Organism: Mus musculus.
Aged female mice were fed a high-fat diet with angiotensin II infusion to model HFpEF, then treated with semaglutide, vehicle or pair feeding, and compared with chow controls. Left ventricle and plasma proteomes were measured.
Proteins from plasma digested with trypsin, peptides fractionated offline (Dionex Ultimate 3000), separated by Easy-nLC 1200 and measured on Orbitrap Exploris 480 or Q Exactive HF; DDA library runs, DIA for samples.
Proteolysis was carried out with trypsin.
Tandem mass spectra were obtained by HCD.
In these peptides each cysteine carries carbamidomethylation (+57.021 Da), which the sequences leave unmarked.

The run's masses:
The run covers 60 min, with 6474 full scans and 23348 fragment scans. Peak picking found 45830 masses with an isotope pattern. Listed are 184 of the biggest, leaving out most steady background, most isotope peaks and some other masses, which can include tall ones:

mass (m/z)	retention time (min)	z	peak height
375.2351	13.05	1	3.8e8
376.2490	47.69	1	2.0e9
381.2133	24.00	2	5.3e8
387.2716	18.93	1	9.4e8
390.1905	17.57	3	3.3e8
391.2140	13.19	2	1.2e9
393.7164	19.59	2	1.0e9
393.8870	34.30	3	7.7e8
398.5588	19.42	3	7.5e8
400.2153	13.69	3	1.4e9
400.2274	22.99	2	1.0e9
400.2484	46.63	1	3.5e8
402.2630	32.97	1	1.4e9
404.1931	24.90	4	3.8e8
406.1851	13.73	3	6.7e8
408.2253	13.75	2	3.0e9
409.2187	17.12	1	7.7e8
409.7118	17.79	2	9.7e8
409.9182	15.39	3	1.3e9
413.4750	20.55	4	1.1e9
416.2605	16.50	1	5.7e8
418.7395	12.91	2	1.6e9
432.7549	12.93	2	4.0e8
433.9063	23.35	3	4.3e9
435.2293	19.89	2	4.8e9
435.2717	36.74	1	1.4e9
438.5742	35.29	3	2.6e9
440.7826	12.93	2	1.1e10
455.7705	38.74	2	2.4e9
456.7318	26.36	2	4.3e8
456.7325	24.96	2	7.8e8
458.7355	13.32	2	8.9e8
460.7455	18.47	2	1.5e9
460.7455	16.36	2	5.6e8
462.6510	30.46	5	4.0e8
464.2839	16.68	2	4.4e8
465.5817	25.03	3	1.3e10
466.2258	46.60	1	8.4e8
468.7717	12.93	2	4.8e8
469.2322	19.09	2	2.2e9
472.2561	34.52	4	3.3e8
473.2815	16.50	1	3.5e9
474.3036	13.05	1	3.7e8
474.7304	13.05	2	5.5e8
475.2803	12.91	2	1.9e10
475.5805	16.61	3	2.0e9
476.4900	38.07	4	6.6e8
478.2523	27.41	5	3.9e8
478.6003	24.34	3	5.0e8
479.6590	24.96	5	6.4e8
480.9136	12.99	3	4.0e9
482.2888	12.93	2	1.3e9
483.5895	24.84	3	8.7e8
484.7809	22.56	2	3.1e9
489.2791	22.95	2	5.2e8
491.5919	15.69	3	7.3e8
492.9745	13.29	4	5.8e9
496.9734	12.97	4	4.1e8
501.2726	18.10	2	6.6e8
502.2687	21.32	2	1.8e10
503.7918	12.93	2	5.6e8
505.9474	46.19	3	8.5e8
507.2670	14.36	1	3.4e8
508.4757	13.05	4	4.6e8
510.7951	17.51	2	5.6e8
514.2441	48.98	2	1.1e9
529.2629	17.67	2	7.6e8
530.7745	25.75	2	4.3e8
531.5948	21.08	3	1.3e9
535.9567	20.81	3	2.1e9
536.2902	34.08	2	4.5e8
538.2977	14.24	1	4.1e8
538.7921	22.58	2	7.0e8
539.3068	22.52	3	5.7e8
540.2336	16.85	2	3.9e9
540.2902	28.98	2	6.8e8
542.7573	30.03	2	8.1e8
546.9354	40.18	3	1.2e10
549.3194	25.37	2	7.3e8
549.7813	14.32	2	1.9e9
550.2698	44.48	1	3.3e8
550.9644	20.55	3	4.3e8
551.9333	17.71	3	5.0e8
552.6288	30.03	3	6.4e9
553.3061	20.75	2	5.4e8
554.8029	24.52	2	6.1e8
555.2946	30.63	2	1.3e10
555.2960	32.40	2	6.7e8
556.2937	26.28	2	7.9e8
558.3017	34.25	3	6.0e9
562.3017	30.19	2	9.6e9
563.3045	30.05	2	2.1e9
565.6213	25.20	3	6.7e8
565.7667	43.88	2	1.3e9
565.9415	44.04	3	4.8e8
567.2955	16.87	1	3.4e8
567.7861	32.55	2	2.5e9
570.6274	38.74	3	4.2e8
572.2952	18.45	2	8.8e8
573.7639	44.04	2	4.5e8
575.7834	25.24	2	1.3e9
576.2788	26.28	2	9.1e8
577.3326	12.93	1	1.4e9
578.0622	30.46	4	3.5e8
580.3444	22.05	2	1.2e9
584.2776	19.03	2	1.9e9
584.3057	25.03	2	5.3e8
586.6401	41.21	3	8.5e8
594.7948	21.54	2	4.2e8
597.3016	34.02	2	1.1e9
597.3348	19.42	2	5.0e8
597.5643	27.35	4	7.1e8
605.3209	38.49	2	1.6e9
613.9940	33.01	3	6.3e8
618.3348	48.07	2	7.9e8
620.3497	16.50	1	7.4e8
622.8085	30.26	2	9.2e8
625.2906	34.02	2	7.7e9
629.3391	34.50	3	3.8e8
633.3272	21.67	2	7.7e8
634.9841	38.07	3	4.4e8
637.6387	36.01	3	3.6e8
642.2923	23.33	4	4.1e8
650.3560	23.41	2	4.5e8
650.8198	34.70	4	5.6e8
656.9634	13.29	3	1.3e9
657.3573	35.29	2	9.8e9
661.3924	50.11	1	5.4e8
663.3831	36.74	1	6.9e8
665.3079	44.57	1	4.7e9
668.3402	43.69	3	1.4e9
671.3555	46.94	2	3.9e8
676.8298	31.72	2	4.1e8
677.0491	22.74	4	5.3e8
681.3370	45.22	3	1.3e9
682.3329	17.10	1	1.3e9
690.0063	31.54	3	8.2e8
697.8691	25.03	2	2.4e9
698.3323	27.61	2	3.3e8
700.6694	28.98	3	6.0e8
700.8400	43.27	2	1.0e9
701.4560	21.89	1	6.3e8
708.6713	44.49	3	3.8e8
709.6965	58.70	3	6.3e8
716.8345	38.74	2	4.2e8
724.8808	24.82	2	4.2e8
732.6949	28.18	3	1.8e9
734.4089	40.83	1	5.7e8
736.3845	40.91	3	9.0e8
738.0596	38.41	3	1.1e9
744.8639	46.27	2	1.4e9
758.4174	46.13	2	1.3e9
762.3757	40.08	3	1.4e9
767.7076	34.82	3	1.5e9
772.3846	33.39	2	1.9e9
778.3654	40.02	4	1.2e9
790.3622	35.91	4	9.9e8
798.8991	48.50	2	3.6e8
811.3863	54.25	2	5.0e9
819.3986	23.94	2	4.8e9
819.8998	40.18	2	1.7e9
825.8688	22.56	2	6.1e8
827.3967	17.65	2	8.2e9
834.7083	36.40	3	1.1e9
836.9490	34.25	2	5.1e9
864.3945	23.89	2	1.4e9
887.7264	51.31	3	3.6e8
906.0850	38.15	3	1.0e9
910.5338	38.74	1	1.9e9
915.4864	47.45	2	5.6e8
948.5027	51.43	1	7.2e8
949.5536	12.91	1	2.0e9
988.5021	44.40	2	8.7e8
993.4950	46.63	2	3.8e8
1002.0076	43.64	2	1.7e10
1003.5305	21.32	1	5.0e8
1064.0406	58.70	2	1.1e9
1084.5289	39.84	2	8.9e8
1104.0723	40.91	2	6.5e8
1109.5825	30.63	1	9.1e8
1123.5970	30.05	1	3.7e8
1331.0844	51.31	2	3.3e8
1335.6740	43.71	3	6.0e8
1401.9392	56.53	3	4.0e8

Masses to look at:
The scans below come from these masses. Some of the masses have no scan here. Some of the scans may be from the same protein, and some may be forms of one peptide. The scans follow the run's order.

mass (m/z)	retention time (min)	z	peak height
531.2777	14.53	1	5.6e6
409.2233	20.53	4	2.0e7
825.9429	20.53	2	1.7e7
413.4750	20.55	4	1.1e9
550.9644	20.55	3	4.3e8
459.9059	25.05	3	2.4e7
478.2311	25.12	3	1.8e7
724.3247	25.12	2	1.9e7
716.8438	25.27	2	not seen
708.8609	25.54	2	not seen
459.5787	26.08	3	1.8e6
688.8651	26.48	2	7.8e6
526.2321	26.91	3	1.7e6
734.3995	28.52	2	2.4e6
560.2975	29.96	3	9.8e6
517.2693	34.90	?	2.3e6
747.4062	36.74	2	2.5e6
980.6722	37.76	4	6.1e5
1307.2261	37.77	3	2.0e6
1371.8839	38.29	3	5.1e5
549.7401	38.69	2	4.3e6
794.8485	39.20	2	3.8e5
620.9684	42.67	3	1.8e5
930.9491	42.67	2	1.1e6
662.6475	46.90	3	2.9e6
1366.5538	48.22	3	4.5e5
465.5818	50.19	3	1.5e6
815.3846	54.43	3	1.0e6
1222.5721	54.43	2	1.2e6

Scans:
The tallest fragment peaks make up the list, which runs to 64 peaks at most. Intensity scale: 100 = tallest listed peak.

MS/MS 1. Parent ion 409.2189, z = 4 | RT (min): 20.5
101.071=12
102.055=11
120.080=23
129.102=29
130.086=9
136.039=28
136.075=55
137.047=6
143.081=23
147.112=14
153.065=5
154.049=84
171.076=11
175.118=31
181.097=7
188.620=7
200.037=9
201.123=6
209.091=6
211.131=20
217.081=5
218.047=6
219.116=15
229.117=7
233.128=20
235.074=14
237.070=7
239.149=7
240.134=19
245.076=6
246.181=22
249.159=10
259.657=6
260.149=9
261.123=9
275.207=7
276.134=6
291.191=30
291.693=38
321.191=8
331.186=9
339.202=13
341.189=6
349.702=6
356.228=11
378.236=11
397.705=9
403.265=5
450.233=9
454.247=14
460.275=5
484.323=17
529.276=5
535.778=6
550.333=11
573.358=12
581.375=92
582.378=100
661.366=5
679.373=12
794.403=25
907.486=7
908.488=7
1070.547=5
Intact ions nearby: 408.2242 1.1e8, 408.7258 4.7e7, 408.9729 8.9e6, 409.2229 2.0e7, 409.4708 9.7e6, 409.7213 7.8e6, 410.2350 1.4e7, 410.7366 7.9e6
Peak annotations:
y1 +K: 147.11
y2 +K: 275.21
y3 +Q: 403.27
y4 +F: 550.33
y5 +E: 679.37
y6 +D: 794.40
y6^2: 397.71
y7 +L: 907.49
y7^2: 454.25
y8 +Y: 1070.55
y8^2: 535.78
b2 +(pyro)-QK: 240.13
b3 +V: 339.20
y1-H2O: 129.10
y1-NH3: 130.09
y5-H2O: 661.37
y5-H2O^2: 331.19
b3-H2O: 321.19
b4-NH3: 450.23
int. KVQ: 356.23
immonium Q: 101.07
immonium E: 102.06
immonium F: 120.08
immonium Y: 136.08
y7 13C: 908.49
Interpretation: (pyro)-QKVQPYLDEFQKK, probability 0.99
Source protein: Apolipoprotein A-I (Apoa1, Q00623)

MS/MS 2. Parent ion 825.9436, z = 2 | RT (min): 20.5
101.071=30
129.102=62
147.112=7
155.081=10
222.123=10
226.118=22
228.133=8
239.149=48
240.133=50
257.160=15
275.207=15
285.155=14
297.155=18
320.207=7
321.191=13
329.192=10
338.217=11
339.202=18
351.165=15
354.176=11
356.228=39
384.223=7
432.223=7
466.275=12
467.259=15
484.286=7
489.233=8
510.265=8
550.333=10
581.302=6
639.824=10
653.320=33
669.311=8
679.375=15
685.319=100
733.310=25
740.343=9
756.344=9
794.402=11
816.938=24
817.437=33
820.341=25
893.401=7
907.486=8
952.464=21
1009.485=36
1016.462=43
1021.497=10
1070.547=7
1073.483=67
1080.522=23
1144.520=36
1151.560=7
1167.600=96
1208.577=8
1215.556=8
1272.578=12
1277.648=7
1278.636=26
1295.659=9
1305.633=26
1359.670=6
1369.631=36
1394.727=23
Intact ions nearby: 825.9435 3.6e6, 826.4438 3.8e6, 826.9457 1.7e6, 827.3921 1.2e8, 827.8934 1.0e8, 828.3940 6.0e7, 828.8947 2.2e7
Against scan 1, the neutral mass is about 17.03 Da heavier. Recurring here: scan 1's y1, y2, y4, y5, y6, y7 and y8. Shifted by that mass: scan 1's b2 to 257.16, b3 to 356.23.
Peak annotations:
y1 +K: 147.11
y2 +K: 275.21
y4 +FQ: 550.33
y5 +E: 679.38
y6 +D: 794.40
y7 +L: 907.49
y8 +Y: 1070.55
y9 +P: 1167.60
y10 +Q: 1295.66
y11 +V: 1394.73
b2 +QK: 257.16
b3 +V: 356.23
b4 +Q: 484.29
y1-H2O: 129.10
y10-H2O: 1277.65
y10-NH3: 1278.64
y10-NH3^2: 639.82
b2-H2O: 239.15
b2-NH3: 240.13
b3-H2O: 338.22
b3-NH3: 339.20
b4-H2O: 466.28
b4-NH3: 467.26
a1: 101.07
precursor-H2O^2: 816.94
precursor-NH3^2: 817.44
int. QP: 226.12
int. VQ: 228.13
int. PYLD: 489.23
Interpretation: QKVQPYLDEFQKK, probability 0.99
Source protein: Apolipoprotein A-I (Apoa1, Q00623)

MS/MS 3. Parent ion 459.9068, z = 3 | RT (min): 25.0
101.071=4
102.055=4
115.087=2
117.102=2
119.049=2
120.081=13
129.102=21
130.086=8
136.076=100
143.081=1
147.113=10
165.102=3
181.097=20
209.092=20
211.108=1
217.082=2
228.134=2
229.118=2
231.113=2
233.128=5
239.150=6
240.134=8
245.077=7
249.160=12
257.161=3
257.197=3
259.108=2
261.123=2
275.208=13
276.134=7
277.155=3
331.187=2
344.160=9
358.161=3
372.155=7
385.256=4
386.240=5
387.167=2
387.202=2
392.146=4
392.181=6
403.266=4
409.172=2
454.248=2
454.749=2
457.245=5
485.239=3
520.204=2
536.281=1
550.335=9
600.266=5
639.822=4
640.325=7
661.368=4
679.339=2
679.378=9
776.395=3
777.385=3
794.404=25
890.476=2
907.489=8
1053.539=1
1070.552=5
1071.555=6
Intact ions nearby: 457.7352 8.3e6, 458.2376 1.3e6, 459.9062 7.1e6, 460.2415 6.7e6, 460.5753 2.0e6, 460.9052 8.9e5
Against scan 2, the neutral mass is about 273.17 Da lighter. Shared peaks include scan 2's y1, y2, y4, y5, y6, y7 and y8. Shifted by that mass: that scan's b4 to 211.11 (b2 here).
Peak annotations:
y1 +K: 147.11
y2 +K: 275.21
y3 +Q: 403.27
y4 +F: 550.34
y5 +E: 679.38
y6 +D: 794.40
y7 +L: 907.49
y7^2: 454.25
y8 +Y: 1070.55
y10^2 +Q(-nh3)P: 639.82
b2 +VQ(-nh3): 211.11
y1-H2O: 129.10
y1-NH3: 130.09
y2-H2O: 257.20
y3-H2O: 385.26
y3-NH3: 386.24
y5-H2O: 661.37
y5-H2O^2: 331.19
y6-H2O: 776.40
y6-NH3: 777.39
int. Q(-nh3)P-CO: 181.10
int. Q(-nh3)P: 209.09
int. DE-CO: 217.08
int. LD: 229.12
int. PY-CO: 233.13
int. DE: 245.08
int. YL-CO: 249.16
int. QK: 257.16
int. PY: 261.12
int. FQ: 276.13
int. YL: 277.16
int. LDE: 358.16
int. Q(-nh3)PY: 372.16
int. DEF: 392.15
int. YLD: 392.18
int. Q(-nh3)PYL: 485.24
int. DEFQ: 520.20
immonium Q: 101.07
immonium E: 102.06
immonium F: 120.08
immonium Y: 136.08
y8 13C: 1071.56
Interpretation: VQ(-nh3)PYLDEFQKK, probability 0.60; something unlisted, probability 0.40
Source protein: Apolipoprotein A-I (Apoa1, Q00623), if the peptide is right

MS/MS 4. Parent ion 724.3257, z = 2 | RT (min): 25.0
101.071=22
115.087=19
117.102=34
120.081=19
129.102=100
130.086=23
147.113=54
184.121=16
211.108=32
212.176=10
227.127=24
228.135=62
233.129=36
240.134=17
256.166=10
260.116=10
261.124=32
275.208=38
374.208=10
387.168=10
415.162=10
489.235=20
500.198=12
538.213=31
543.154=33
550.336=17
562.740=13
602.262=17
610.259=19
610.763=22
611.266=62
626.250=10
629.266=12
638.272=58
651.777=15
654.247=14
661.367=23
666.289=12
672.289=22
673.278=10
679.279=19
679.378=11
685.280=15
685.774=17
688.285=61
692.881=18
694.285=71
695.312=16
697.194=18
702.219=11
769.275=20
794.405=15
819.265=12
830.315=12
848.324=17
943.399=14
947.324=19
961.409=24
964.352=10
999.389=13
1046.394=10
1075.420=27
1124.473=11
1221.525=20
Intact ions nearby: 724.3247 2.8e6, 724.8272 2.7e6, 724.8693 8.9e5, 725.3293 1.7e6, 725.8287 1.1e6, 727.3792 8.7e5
Peak annotations: none
Interpretation: none found

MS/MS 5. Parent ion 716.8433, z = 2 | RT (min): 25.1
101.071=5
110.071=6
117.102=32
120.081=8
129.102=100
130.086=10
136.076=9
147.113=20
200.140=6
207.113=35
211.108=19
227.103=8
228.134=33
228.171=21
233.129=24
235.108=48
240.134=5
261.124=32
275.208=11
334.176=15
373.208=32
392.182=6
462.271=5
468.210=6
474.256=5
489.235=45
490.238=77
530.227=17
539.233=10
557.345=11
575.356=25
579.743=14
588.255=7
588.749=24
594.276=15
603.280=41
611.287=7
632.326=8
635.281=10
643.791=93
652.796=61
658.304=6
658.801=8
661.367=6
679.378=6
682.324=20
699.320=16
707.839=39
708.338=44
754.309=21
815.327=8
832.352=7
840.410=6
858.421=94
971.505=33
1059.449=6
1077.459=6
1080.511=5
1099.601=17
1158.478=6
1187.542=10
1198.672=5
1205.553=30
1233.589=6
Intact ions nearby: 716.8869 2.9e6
Compared with scan 2, the neutral mass is about 218.20 Da lighter. Shared peaks include scan 2's y1, y2 and y5.
Peak annotations:
y1 +K: 147.11
y2 +K: 275.21
y5 +EFQ: 679.38
y6 +D(ca): 832.35
y9 +PYL: 1205.55
y9^2: 603.28
b2 +VQ: 228.13
b6: 754.31
b9 +EFQ: 1158.48
b10^2 +K: 643.79
y1-H2O: 129.10
y1-NH3: 130.09
y5-H2O: 661.37
y6-NH3: 815.33
y9-H2O: 1187.54
y9-H2O^2: 594.28
y10-H2O^2: 658.30
y10-NH3^2: 658.80
b2-NH3: 211.11
b10-NH3^2: 635.28
a2: 200.14
precursor-H2O^2: 707.84
immonium Q: 101.07
immonium F: 120.08
immonium Y: 136.08
precursor-H2O^2 13C: 708.34
Interpretation: VQPYLDEFQKK and a calcium ion in place of two protons (+37.947 Da), position not fixed by the fragments, probability 0.90
Source protein: Apolipoprotein A-I (Apoa1, Q00623)

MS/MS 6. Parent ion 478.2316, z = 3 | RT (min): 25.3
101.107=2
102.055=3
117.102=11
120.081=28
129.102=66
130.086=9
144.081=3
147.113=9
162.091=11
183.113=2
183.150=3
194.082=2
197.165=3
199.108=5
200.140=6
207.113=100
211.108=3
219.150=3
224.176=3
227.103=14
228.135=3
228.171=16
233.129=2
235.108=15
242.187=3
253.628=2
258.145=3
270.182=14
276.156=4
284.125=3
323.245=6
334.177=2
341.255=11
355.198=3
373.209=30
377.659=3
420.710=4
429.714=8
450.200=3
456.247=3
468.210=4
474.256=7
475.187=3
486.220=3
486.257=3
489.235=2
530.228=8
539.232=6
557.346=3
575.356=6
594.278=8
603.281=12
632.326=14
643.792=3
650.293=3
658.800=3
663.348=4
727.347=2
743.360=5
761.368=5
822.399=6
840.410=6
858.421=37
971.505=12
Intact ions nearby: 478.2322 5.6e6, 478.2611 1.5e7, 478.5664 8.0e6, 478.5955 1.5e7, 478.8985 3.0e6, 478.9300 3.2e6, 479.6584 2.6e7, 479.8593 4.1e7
Peak annotations: none
Interpretation: unknown

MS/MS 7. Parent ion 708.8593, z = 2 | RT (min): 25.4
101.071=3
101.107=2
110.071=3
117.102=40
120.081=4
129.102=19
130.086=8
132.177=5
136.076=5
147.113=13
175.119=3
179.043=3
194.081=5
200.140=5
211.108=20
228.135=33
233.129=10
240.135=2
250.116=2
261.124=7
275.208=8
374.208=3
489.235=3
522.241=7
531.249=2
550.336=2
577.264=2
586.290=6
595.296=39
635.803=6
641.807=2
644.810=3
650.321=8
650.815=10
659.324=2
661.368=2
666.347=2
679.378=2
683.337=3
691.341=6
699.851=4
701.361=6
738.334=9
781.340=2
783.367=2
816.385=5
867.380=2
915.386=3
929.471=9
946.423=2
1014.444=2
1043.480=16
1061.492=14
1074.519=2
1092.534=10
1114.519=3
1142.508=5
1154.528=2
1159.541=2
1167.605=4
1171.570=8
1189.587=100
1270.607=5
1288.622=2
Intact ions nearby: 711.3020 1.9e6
Relative to scan 5, the neutral mass is about 15.97 Da lighter. Recurring here: scan 5's b2, y1, y2 and y5. Moved by the same mass, divided by the ion's charge: that scan's b6 to 738.33, b9 to 1142.51, b10^2 to 635.80, y6 to 816.39, y9 to 1189.59.
Peak annotations:
y1 +K: 147.11
y2 +K: 275.21
y4 +FQ: 550.34
y5 +E: 679.38
y6 +D(na): 816.39
y7 +L: 929.47
y8 +Y: 1092.53
y9 +P: 1189.59
y9^2: 595.30
y10^2 +Q: 659.32
b2 +VQ: 228.14
b6: 738.33
b7 +E: 867.38
b8 +F: 1014.44
b9 +Q: 1142.51
b10 +K: 1270.61
b10^2: 635.80
y1-H2O: 129.10
y1-NH3: 130.09
y5-H2O: 661.37
y8-H2O: 1074.52
y9-H2O: 1171.57
y9-H2O^2: 586.29
y10-H2O^2: 650.32
y10-NH3^2: 650.82
b2-NH3: 211.11
a2: 200.14
a9: 1114.52
precursor-H2O^2: 699.85
int. PY-CO: 233.13
int. PY: 261.12
int. PYL: 374.21
immonium Q: 101.07
immonium K: 101.11
immonium F: 120.08
immonium Y: 136.08
Interpretation: VQPYLDEFQKK + a sodium ion in place of a proton (+21.982 Da) (site open), probability 0.90
Source protein: Apolipoprotein A-I (Apoa1, Q00623)

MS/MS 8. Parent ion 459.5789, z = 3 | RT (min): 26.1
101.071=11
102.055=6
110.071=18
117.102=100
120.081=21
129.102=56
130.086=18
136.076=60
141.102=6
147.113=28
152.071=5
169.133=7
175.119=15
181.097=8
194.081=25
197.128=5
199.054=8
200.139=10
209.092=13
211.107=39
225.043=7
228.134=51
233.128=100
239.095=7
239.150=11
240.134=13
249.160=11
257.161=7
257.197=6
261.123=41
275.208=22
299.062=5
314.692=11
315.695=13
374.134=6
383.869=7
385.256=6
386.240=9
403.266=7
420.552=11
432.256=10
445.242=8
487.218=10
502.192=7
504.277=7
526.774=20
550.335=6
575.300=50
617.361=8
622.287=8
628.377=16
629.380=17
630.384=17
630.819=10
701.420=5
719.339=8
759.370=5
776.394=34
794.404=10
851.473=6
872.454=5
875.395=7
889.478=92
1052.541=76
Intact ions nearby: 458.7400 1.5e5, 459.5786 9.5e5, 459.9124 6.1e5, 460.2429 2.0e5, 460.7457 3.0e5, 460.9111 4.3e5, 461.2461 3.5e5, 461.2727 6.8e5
Relative to scan 7, the neutral mass is about 39.99 Da lighter. Shared peaks include that scan's b2, y1, y2 and y4. Shifted by that mass, divided by the ion's charge: that scan's y6 to 776.39, y7 to 889.48, y8 to 1052.54, y9^2 to 575.30.
Peak annotations:
y1 +K: 147.11
y2 +K: 275.21
y3 +Q: 403.27
y4 +F: 550.34
y6 +D(-h2o)E: 776.39
y7 +L: 889.48
y7^2: 445.24
y8 +Y: 1052.54
y8^2: 526.77
y9^2 +P: 575.30
y9^3: 383.87
b2 +VQ: 228.13
y1-H2O: 129.10
y1-NH3: 130.09
y2-H2O: 257.20
y3-H2O: 385.26
y3-NH3: 386.24
y6-NH3: 759.37
y7-NH3: 872.45
y10-NH3^2: 630.82
b2-NH3: 211.11
a2: 200.14
int. PY-CO: 233.13
int. QK: 257.16
int. PY: 261.12
int. D(-h2o)EF: 374.13
int. LD(-h2o)EF: 487.22
int. D(-h2o)EFQ: 502.19
immonium Q: 101.07
immonium E: 102.06
immonium F: 120.08
immonium Y: 136.08
Interpretation: VQPYLD(-h2o)EFQKK, probability 0.65; VQPYLDE(-h2o)FQKK, probability 0.25
The peaks do not settle the modification site.
Source protein: Apolipoprotein A-I (Apoa1, Q00623)

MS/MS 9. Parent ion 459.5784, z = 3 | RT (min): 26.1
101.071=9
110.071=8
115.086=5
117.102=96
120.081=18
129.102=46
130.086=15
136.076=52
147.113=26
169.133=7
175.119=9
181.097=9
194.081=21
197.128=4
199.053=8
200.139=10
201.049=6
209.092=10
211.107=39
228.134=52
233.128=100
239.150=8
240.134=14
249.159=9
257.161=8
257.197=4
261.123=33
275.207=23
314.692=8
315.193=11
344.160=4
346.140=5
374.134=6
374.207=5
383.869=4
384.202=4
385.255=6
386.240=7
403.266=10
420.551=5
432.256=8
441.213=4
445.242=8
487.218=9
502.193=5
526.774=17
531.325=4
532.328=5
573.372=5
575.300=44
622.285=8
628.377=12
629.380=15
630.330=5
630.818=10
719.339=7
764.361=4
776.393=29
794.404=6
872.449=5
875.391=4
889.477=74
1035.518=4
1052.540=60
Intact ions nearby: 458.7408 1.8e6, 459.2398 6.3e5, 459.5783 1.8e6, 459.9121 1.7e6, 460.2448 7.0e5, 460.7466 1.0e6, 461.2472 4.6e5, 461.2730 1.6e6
Peak annotations: none
Interpretation: no peptide assigned

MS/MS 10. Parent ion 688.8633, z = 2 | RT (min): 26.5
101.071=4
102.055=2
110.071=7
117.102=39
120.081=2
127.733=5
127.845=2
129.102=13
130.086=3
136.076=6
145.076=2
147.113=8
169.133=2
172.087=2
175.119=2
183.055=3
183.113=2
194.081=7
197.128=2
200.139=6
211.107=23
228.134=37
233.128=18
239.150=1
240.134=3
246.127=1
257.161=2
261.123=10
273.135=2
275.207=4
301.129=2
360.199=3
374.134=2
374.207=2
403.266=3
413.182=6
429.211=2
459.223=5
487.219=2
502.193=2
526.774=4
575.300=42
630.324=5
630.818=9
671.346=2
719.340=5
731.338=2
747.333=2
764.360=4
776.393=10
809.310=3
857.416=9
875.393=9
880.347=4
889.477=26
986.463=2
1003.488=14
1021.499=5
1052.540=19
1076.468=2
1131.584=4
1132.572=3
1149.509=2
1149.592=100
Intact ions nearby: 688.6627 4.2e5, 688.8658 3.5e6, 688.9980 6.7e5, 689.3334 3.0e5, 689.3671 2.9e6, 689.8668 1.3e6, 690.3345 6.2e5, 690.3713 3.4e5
Compared with scan 7, this peptide measures about 39.99 Da lighter. The peaks in common include that scan's b2, y1 and y2. Moved by the same mass, divided by the ion's charge: scan 7's y6 to 776.39, y7 to 889.48, y8 to 1052.54, y9 to 1149.59, y9^2 to 575.30.
Peak annotations:
y1 +K: 147.11
y2 +K: 275.21
y3 +Q: 403.27
y6 +D(-h2o)EF: 776.39
y7 +L: 889.48
y8 +Y: 1052.54
y8^2: 526.77
y9 +P: 1149.59
y9^2: 575.30
b2 +VQ: 228.13
y1-H2O: 129.10
y1-NH3: 130.09
y9-H2O: 1131.58
y9-NH3: 1132.57
y10-H2O^2: 630.32
y10-NH3^2: 630.82
b2-NH3: 211.11
a2: 200.14
int. PY-CO: 233.13
int. QK: 257.16
int. PY: 261.12
int. D(-h2o)EF: 374.13
int. PYL: 374.21
int. LD(-h2o)EF: 487.22
int. D(-h2o)EFQ: 502.19
int. PYLD(-h2o)EF: 747.33
immonium Q: 101.07
immonium E: 102.06
immonium F: 120.08
immonium Y: 136.08
Interpretation: VQPYLD(-h2o)EFQKK, probability 0.65; VQPYLDE(-h2o)FQKK, probability 0.25
The peaks do not settle the modification site.
Source protein: Apolipoprotein A-I (Apoa1, Q00623)

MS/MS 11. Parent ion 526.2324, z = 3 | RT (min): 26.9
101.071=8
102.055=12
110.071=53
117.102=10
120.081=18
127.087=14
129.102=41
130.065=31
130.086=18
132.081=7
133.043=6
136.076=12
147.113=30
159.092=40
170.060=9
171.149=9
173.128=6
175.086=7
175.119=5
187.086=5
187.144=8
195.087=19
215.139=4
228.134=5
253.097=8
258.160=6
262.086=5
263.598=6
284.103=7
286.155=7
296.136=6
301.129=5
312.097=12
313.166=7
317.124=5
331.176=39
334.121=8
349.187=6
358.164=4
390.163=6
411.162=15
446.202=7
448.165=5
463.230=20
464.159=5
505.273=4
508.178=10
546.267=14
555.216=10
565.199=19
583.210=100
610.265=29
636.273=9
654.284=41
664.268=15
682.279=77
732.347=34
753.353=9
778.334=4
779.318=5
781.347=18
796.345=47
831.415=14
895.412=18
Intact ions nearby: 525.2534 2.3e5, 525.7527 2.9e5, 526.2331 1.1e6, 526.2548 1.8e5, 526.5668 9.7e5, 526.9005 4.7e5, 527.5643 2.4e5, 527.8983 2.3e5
Peak annotations:
y1 +K: 147.11
y2 +W(ox): 349.19
y3 +N: 463.23
y4 +M(ox): 610.27
y5 +W: 796.35
y6 +V: 895.41
b2 +HG: 195.09
b3 +T: 296.14
b4 +D: 411.16
b5^2 +D: 263.60
b6 +G: 583.21
b7 +V: 682.28
b8 +V: 781.35
y1-H2O: 129.10
y1-NH3: 130.09
y2-H2O: 331.18
y3-NH3: 446.20
y4-CH4SO: 546.27
y5-CH4SO: 732.35
y5-NH3: 779.32
y5-NH3^2: 390.16
y6-CH4SO: 831.42
b5-H2O: 508.18
b6-H2O: 565.20
b7-H2O: 664.27
a6: 555.22
a7: 654.28
a8: 753.35
int. VW-CO: 258.16
int. M(ox)N: 262.09
int. VW: 286.16
int. NW(ox): 317.12
int. WM(ox): 334.12
int. WM(ox)N: 448.17
int. M(ox)NW(ox): 464.16
immonium H: 110.07
immonium W: 159.09
Interpretation: HGTDDGVVWM(ox)NW(ox)K, probability 0.90
Source protein: Fibrinogen beta chain (Fgb, Q8K0E8)

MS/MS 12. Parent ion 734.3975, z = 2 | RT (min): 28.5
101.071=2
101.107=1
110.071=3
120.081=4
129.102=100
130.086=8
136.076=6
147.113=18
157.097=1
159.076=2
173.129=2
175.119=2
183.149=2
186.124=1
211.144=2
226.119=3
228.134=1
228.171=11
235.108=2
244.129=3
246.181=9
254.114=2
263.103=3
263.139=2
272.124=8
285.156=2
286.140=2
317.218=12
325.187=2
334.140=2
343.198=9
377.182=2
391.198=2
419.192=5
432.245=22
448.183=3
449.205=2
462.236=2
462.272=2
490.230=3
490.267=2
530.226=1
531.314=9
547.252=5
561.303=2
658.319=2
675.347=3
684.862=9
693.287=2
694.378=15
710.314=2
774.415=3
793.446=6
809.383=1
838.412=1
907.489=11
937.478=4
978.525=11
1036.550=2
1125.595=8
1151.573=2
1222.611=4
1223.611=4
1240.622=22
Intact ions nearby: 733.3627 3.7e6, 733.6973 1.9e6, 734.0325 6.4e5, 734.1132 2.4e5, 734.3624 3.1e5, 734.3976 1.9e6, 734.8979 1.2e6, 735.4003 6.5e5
Peak annotations:
y1 +K: 147.11
y2 +V: 246.18
y3 +A: 317.22
y4 +D: 432.25
y5 +V: 531.31
y6 +Y: 694.38
y7 +V: 793.45
y8 +N: 907.49
y9 +A: 978.53
y10 +F: 1125.60
y11 +D: 1240.62
y12^2 +K: 684.86
b2 +VK: 228.17
b3 +D: 343.20
b4 +F: 490.27
b5 +A: 561.30
b6 +N: 675.35
b7 +V: 774.42
b8 +Y: 937.48
b9 +V: 1036.55
b10 +D: 1151.57
b11 +A: 1222.61
y1-H2O: 129.10
y1-NH3: 130.09
b2-NH3: 211.14
b3-H2O: 325.19
b6-NH3: 658.32
a4: 462.27
int. DF-CO: 235.11
int. KD: 244.13
int. DF: 263.10
int. VY: 263.14
int. ANV: 285.16
int. VDA: 286.14
int. DFA: 334.14
int. NVY: 377.18
int. KDF: 391.20
int. DFAN: 448.18
int. YVDA: 449.21
int. KDFA: 462.24
immonium K: 101.11
immonium F: 120.08
immonium Y: 136.08
b11 13C: 1223.61
Interpretation: VKDFANVYVDAVK, probability 0.99
Source protein: Apolipoprotein A-I (Apoa1, Q00623)

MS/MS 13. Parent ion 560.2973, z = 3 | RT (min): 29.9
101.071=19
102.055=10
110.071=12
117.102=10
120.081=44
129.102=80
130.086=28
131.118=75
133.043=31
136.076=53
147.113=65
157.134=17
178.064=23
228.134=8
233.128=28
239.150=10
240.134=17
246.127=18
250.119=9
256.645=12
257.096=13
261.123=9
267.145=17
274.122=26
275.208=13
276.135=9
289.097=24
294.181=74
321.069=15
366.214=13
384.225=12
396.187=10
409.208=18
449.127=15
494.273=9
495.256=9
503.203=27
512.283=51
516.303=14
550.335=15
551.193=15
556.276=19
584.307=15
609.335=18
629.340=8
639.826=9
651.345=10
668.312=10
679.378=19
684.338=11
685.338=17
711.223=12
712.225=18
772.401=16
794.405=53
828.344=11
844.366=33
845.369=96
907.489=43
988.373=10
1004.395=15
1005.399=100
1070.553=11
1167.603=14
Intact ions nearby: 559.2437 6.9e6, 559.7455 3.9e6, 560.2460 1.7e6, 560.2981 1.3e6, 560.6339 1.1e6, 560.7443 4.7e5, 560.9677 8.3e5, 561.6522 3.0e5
Relative to scan 2, the neutral mass is about 28.00 Da heavier. The peaks in common include that scan's y1, y2, y4, y5, y6, y7, y8 and y9. Moved by the same mass: that scan's b3 to 384.23, b4 to 512.28.
Peak annotations:
y1 +K: 147.11
y2 +K: 275.21
y4 +FQ: 550.34
y5 +E: 679.38
y6 +D: 794.41
y7 +L: 907.49
y8 +Y: 1070.55
y9 +P: 1167.60
y9^2: 584.31
b3 +(fo)-QKV: 384.23
b4 +Q: 512.28
b4^2: 256.65
b5 +P: 609.34
b6 +Y: 772.40
y1-H2O: 129.10
y1-NH3: 130.09
y10-NH3^2: 639.83
b2-H2O: 267.15
b3-H2O: 366.21
b4-H2O: 494.27
b4-NH3: 495.26
b9-H2O^2: 556.28
immonium Q: 101.07
immonium E: 102.06
immonium F: 120.08
immonium Y: 136.08
Interpretation: (fo)-QKVQPYLDEFQKK, probability 0.85; something unlisted, probability 0.15
Source protein: Apolipoprotein A-I (Apoa1, Q00623)

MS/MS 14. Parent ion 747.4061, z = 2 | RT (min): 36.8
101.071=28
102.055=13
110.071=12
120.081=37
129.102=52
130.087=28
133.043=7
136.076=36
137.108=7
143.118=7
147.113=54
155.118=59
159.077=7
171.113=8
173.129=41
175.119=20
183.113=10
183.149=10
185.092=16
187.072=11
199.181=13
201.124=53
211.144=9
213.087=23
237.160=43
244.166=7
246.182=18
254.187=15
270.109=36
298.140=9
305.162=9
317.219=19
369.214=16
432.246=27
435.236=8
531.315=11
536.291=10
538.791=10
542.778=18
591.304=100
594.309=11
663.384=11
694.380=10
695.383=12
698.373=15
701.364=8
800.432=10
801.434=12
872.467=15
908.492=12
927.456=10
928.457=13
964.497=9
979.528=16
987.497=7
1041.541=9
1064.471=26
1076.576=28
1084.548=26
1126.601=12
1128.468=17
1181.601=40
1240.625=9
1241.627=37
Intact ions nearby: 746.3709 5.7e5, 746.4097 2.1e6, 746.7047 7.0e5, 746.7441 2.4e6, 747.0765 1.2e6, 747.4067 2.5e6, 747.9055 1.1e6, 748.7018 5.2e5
Compared with scan 12, the neutral mass is about 26.02 Da heavier. Shared peaks include that scan's y1, y2, y3, y4, y5, y6 and y11. Moved by the same mass: that scan's b2 to 254.19, b3 to 369.21, b6 to 701.36, b7 to 800.43.
Peak annotations:
y1 +K: 147.11
y2 +V: 246.18
y3 +A: 317.22
y4 +D: 432.25
y5 +V: 531.32
y6 +Y: 694.38
y11: 1240.63
b2 +(+26)-VK: 254.19
b3 +D: 369.21
b6 +FAN: 701.36
b7 +V: 800.43
y1-H2O: 129.10
y1-NH3: 130.09
b2-NH3: 237.16
immonium F: 120.08
immonium Y: 136.08
Interpretation: (+26)-VKDFANVYVDAVK, probability 0.85; something unlisted, probability 0.15
Source protein: Apolipoprotein A-I (Apoa1, Q00623)

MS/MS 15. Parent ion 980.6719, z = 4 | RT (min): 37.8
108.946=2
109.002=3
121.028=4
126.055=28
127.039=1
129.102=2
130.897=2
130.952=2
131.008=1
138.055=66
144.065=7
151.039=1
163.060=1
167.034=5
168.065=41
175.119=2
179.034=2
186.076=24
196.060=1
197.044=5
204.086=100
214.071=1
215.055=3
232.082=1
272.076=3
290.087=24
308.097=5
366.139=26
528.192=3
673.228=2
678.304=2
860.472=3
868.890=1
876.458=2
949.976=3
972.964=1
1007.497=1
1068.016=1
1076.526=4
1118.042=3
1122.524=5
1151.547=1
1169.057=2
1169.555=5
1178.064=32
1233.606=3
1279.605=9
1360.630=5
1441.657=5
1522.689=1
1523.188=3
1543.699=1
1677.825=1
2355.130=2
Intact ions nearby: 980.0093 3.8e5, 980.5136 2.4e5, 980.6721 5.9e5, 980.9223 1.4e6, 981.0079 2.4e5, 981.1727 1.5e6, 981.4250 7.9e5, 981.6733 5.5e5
Peak annotations:
y1 +R: 175.12
b9: 876.46
b10 +M: 1007.50
b11 +D: 1122.52
b17: 1677.83
ox HexNAc fragment: 138.06
ox HexNAc fragment: 144.07
ox HexNAc-2H2O: 168.07
ox HexNAc-H2O: 186.08
ox HexNAc: 204.09
ox NeuGc-H2O: 290.09
ox NeuGc: 308.10
ox HexHexNAc: 366.14
ox Hex2HexNAc: 528.19
Y0^2: 1076.53
Y1^2: 1178.06
Y2^2: 1279.61
Y3^2: 1360.63
Y4^2: 1441.66
Y5^2: 1522.69
Y1: 2355.13
Y5^2 13C: 1523.19
Interpretation: YKGTAGNALMDGASQLVGEN(HexNAc4Hex4NeuGc1)R, probability 0.90
Source protein: Fibrinogen beta chain (Fgb, Q8K0E8)

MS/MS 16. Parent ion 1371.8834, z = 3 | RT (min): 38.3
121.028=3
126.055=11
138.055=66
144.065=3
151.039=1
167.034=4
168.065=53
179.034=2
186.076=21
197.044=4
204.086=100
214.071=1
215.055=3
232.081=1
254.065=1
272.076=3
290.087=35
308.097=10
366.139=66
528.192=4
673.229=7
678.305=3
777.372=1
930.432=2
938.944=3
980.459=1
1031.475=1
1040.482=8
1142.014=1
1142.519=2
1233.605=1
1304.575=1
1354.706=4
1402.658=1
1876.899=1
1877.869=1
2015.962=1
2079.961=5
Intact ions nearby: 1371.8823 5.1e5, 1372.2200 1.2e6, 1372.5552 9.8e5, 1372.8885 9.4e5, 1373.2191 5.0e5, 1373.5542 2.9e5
Peak annotations: none
Interpretation: unknown

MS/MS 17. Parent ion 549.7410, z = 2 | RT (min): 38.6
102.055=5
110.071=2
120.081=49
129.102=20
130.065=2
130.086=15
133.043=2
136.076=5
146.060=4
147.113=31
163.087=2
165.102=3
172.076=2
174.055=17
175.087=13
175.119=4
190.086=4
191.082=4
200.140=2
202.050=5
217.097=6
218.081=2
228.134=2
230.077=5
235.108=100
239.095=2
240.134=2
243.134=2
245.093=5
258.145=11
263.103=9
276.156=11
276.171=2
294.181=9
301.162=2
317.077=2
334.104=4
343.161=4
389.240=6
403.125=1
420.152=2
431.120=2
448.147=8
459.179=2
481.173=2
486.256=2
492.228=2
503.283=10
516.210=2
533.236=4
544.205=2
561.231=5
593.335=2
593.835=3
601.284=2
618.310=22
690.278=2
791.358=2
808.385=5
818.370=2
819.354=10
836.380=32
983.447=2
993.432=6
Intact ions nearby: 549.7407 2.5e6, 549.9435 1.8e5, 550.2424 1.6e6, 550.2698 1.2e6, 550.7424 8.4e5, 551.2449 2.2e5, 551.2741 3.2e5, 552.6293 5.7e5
Peak annotations:
y1 +K: 147.11
y2 +E: 276.16
y3 +L: 389.24
y4 +N: 503.28
y5 +D: 618.31
y6 +W(diox): 836.38
y7 +F: 983.45
y7^2: 492.23
b2 +DF: 263.10
b3 +W(diox): 481.17
y1-H2O: 129.10
y1-NH3: 130.09
y2-H2O: 258.15
y4-NH3: 486.26
y5-NH3: 601.28
y6-H2O: 818.37
y6-NH3: 819.35
b2-H2O: 245.09
a2: 235.11
int. NL-CO: 200.14
int. NL: 228.13
int. DN: 230.08
int. LE: 243.13
int. W(diox)D: 334.10
int. DNL: 343.16
int. W(diox)DN: 448.15
int. W(diox)DNL: 561.23
immonium E: 102.06
immonium F: 120.08
Interpretation: DFW(diox)DNLEK, probability 0.90
Source protein: Apolipoprotein A-I (Apoa1, Q00623)

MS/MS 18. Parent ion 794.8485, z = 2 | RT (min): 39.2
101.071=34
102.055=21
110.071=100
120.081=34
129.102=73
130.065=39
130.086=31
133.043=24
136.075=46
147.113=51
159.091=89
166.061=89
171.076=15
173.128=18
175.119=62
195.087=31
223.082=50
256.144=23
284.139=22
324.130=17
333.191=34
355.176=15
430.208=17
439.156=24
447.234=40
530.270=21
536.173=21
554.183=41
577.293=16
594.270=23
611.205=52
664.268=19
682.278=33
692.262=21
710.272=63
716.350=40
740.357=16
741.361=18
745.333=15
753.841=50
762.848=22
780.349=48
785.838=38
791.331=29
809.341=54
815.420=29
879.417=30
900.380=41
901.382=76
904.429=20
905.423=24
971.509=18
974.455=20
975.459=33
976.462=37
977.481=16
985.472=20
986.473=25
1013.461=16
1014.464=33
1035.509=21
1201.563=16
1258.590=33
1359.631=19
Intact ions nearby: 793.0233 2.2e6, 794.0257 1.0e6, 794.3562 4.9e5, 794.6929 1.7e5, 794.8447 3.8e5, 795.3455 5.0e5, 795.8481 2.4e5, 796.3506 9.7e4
Peak annotations:
y1 +K: 147.11
y2 +W: 333.19
y3 +N: 447.23
y4 +M(ox): 594.27
y5 +W: 780.35
y6 +V: 879.42
y8 +GV: 1035.51
b1 +(fo)-H: 166.06
b2 +G: 223.08
b3 +T: 324.13
b4 +D: 439.16
b5 +D: 554.18
b6 +G: 611.21
b7 +V: 710.27
b8 +V: 809.34
y1-H2O: 129.10
y1-NH3: 130.09
y3-NH3: 430.21
y4-CH4SO: 530.27
y5-CH4SO: 716.35
y6-CH4SO: 815.42
y8-CH4SO: 971.51
y10-CH4SO: 1201.56
y12-CH4SO: 1359.63
b5-H2O: 536.17
b7-H2O: 692.26
b8-H2O: 791.33
a2: 195.09
a7: 682.28
precursor-CH4SO^2: 762.85
precursor-H2O^2: 785.84
immonium H: 110.07
immonium W: 159.09
Interpretation: (fo)-HGTDDGVVWM(ox)NWK, probability 0.80; (fo)-HGTDDGVVW(ox)MNWK, probability 0.05; something unlisted, probability 0.15
The peaks do not settle the modification site.
Source protein: Fibrinogen beta chain (Fgb, Q8K0E8)

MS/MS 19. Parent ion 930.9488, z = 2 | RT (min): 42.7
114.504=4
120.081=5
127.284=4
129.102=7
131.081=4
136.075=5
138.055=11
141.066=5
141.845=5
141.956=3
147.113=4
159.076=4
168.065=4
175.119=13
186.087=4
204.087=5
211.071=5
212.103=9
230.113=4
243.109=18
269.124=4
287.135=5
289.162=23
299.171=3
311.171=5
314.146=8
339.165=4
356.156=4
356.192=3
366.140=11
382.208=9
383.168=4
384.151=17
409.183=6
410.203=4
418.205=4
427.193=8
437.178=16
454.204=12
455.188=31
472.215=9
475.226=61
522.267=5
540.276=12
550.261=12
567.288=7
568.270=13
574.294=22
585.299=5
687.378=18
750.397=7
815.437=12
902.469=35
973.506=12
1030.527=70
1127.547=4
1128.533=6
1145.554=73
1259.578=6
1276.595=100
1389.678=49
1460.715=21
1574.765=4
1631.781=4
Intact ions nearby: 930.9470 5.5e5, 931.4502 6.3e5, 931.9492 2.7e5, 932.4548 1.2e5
Peak annotations:
y1 +R: 175.12
y2 +N: 289.16
y3 +E: 418.21
y4 +G: 475.23
y5 +V: 574.29
y6 +L: 687.38
y7 +Q: 815.44
y8 +S: 902.47
y9 +A: 973.51
y10 +G: 1030.53
y11 +D: 1145.55
y12 +M: 1276.60
y13 +L: 1389.68
y14 +A: 1460.72
y15 +N: 1574.77
y16 +G: 1631.78
b2 +GT: 159.08
b3 +A: 230.11
b4 +G: 287.14
b6 +NA: 472.22
b7 +L: 585.30
y11-H2O: 1127.55
y11-NH3: 1128.53
y12-NH3: 1259.58
b2-H2O: 141.07
b3-H2O: 212.10
b4-H2O: 269.12
b5-H2O: 383.17
b5-NH3: 384.15
b6-H2O: 454.20
b6-NH3: 455.19
b7-H2O: 567.29
b7-NH3: 568.27
a2: 131.08
int. NA: 186.09
int. AGN: 243.11
int. NAL: 299.17
int. AGNA: 314.15
int. GNAL: 356.19
Interpretation: GTAGNALMDGASQLVGENR, probability 0.99
Source protein: Fibrinogen beta chain (Fgb, Q8K0E8)

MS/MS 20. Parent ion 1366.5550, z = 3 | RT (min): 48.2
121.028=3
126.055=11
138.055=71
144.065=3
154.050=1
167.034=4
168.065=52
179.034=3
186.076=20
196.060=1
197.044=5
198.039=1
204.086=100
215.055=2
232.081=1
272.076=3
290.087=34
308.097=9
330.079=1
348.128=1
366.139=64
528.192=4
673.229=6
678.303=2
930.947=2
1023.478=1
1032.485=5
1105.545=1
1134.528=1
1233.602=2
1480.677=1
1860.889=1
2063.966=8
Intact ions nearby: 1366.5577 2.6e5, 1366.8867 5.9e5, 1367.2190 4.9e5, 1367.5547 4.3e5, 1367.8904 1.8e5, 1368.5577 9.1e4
Peak annotations: none
Interpretation: unassigned

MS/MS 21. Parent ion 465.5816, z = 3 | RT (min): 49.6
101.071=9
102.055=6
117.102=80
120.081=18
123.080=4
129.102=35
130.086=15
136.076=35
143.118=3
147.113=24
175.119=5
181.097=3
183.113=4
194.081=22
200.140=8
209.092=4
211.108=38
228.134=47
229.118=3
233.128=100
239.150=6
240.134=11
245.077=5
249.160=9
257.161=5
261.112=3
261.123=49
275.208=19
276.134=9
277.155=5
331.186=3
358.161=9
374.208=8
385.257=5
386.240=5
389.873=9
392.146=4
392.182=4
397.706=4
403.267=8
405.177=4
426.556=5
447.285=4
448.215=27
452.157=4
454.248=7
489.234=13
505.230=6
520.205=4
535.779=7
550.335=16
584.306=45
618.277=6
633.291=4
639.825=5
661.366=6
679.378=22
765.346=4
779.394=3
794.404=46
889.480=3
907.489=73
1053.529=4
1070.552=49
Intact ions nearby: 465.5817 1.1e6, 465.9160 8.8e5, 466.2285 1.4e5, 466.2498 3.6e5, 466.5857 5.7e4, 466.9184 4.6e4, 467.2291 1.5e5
Relative to scan 7, the neutral mass is about 21.98 Da lighter. Shared peaks include scan 7's b2, y1, y2, y4 and y5. Shifted by that mass, divided by the ion's charge: that scan's y6 to 794.40, y7 to 907.49, y8 to 1070.55, y9^2 to 584.31.
Peak annotations:
y1 +K: 147.11
y2 +K: 275.21
y3 +Q: 403.27
y4 +F: 550.34
y5 +E: 679.38
y6 +D: 794.40
y6^2: 397.71
y7 +L: 907.49
y7^2: 454.25
y8 +Y: 1070.55
y8^2: 535.78
y9^2 +P: 584.31
y9^3: 389.87
b2 +VQ: 228.13
y1-H2O: 129.10
y1-NH3: 130.09
y3-H2O: 385.26
y3-NH3: 386.24
y5-H2O: 661.37
y5-H2O^2: 331.19
y7-H2O: 889.48
y8-NH3: 1053.53
y10-NH3^2: 639.83
b2-NH3: 211.11
a2: 200.14
int. LD: 229.12
int. PY-CO: 233.13
int. DE: 245.08
int. YL-CO: 249.16
int. QK: 257.16
int. PY: 261.12
int. FQ: 276.13
int. YL: 277.16
int. LDE: 358.16
int. PYL: 374.21
int. DEF: 392.15
int. YLD: 392.18
int. EFQ: 405.18
int. PYLD: 489.23
int. LDEF: 505.23
int. DEFQ: 520.21
int. PYLDE: 618.28
int. PYLDEF: 765.35
immonium Q: 101.07
immonium E: 102.06
immonium F: 120.08
immonium Y: 136.08
Interpretation: VQPYLDEFQKK, probability 0.99
Source protein: Apolipoprotein A-I (Apoa1, Q00623)

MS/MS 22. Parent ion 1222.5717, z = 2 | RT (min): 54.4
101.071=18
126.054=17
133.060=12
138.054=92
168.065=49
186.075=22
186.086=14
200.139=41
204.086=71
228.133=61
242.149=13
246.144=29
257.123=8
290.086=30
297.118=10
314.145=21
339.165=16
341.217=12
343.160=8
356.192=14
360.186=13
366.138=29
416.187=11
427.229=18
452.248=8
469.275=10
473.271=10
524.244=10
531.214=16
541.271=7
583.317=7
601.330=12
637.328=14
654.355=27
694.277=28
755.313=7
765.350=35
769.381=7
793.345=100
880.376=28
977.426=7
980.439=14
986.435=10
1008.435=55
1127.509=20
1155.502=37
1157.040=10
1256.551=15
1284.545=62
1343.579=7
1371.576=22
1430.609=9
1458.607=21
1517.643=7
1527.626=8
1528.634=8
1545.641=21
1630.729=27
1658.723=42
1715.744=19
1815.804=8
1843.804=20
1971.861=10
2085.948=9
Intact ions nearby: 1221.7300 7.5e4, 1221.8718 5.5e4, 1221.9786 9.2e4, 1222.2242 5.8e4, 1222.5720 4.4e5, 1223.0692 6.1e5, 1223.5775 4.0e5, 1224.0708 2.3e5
Peak annotations:
y1 +N: 133.06
y2 +L: 246.14
y3 +N: 360.19
y4 +L: 473.27
y5 +Q: 601.33
b4: 416.19
b5 +D: 531.21
b6 +Y: 694.28
b7 +V: 793.35
b8 +S: 880.38
b9 +Q: 1008.44
b10 +F: 1155.50
b11 +E: 1284.55
b12 +S: 1371.58
b13 +S: 1458.61
b14 +S: 1545.64
b15 +L: 1658.72
b16 +G: 1715.74
b17 +Q: 1843.80
b18 +Q: 1971.86
b18^2: 986.44
y2-H2O: 228.13
y3-NH3: 343.16
y7-NH3: 769.38
b14-H2O: 1527.63
b18-H2O^2: 977.43
a7: 765.35
a9: 980.44
a10: 1127.51
a11: 1256.55
a12: 1343.58
a13: 1430.61
a14: 1517.64
a15: 1630.73
a17: 1815.80
int. GQ: 186.09
int. QL: 242.15
int. QQ: 257.12
int. GQQ: 314.15
int. LNL: 341.22
int. QLN: 356.19
int. LGQQ: 427.23
int. QLNL: 469.28
immonium Q: 101.07
b14-H2O 13C: 1528.63
Interpretation: DSGRDYVSQFESSSLGQQLNLN, probability 0.99
Source protein: Apolipoprotein A-I (Apoa1, Q00623)

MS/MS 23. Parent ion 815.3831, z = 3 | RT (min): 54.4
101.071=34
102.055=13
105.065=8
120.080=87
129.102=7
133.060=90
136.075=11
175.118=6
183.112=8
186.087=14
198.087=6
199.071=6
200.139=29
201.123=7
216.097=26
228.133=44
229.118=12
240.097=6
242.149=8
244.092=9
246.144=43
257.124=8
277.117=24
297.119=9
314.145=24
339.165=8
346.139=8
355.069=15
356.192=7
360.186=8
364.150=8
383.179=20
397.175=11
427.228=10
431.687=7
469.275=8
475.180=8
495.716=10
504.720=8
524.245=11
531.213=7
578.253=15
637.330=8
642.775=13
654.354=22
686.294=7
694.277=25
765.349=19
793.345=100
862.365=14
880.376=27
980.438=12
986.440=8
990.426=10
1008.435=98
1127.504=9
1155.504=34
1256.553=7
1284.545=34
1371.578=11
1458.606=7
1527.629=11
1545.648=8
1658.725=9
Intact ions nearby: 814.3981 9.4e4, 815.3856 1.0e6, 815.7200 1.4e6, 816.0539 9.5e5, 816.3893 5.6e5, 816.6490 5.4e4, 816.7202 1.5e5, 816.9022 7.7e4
The same neutral mass as scan 22, in a different charge state and at about the same time. The peaks in common include scan 22's b12, b13, b14, b15, b18^2, y1, y2 and y3.
Peak annotations:
y1 +N: 133.06
y2 +L: 246.14
y3 +N: 360.19
b5: 531.21
b6 +Y: 694.28
b7 +V: 793.35
b7^2: 397.18
b8 +S: 880.38
b9 +Q: 1008.44
b9^2: 504.72
b10 +F: 1155.50
b10^2: 578.25
b11 +E: 1284.55
b11^2: 642.78
b12 +S: 1371.58
b12^2: 686.29
b13 +S: 1458.61
b14 +S: 1545.65
b15 +L: 1658.73
b18^2 +GQQ: 986.44
y2-H2O: 228.13
y2-NH3: 229.12
b8-H2O: 862.37
b8-H2O^2: 431.69
b9-H2O: 990.43
b9-H2O^2: 495.72
b14-H2O: 1527.63
a7: 765.35
a9: 980.44
a10: 1127.50
a11: 1256.55
int. SL-H2O: 183.11
int. GQ: 186.09
int. SQ-H2O: 198.09
int. SL: 201.12
int. SQ: 216.10
int. QL: 242.15
int. QQ: 257.12
int. FE: 277.12
int. GQQ: 314.15
int. FES-H2O: 346.14
int. QLN: 356.19
int. FES: 364.15
int. LGQQ: 427.23
int. QLNL: 469.28
immonium Q: 101.07
immonium E: 102.06
immonium F: 120.08
immonium Y: 136.08
Interpretation: DSGRDYVSQFESSSLGQQLNLN, probability 0.99
Source protein: Apolipoprotein A-I (Apoa1, Q00623)

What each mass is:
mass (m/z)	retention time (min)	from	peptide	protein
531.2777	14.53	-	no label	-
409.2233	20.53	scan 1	(pyro)-QKVQPYLDEFQKK	Apoa1
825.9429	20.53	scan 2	QKVQPYLDEFQKK	Apoa1
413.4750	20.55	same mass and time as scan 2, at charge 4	QKVQPYLDEFQKK	Apoa1
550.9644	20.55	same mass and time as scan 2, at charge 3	QKVQPYLDEFQKK	Apoa1
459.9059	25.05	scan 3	VQ(-nh3)PYLDEFQKK (uncertain)	Apoa1, if the peptide is right
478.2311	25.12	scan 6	no label	-
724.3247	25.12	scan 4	no label	-
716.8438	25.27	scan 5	VQPYLDEFQKK plus a calcium ion in place of two protons (+37.947 Da), site not determined	Apoa1
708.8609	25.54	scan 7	VQPYLDEFQKK + a sodium ion in place of a proton (+21.982 Da) (site open)	Apoa1
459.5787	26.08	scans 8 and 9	VQPYLD(-h2o)EFQKK (site uncertain)	Apoa1
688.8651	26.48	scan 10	VQPYLD(-h2o)EFQKK (site uncertain)	Apoa1
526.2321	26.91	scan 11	HGTDDGVVWM(ox)NW(ox)K	Fgb
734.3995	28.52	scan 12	VKDFANVYVDAVK	Apoa1
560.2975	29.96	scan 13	(fo)-QKVQPYLDEFQKK	Apoa1
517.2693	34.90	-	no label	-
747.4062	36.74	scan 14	(+26)-VKDFANVYVDAVK	Apoa1
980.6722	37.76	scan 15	YKGTAGNALMDGASQLVGEN(HexNAc4Hex4NeuGc1)R	Fgb
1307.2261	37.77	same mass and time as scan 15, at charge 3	YKGTAGNALMDGASQLVGEN(HexNAc4Hex4NeuGc1)R	Fgb
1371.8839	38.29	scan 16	no label	-
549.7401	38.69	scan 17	DFW(diox)DNLEK	Apoa1
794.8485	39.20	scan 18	(fo)-HGTDDGVVWM(ox)NWK (site uncertain)	Fgb
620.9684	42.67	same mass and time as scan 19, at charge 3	GTAGNALMDGASQLVGENR	Fgb
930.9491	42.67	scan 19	GTAGNALMDGASQLVGENR	Fgb
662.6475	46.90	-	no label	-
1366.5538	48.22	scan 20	no label	-
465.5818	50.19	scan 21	VQPYLDEFQKK	Apoa1
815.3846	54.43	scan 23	DSGRDYVSQFESSSLGQQLNLN	Apoa1
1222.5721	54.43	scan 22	DSGRDYVSQFESSSLGQQLNLN	Apoa1

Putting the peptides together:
- Scans 1, 2, 5, 7, 8, 10, 12, 13, 14, 17, 21, 22 and 23: 5 peptides of Apolipoprotein A-I (Apoa1, Q00623). These scans cover residues 34-68, 93-100 and 118-130 of its 264 residues. Scan 3 may belong here too.
- Scans 11, 15, 18 and 19: 3 peptides of Fibrinogen beta chain (Fgb, Q8K0E8). These scans cover residues 365-385 and 449-461 of its 481 residues.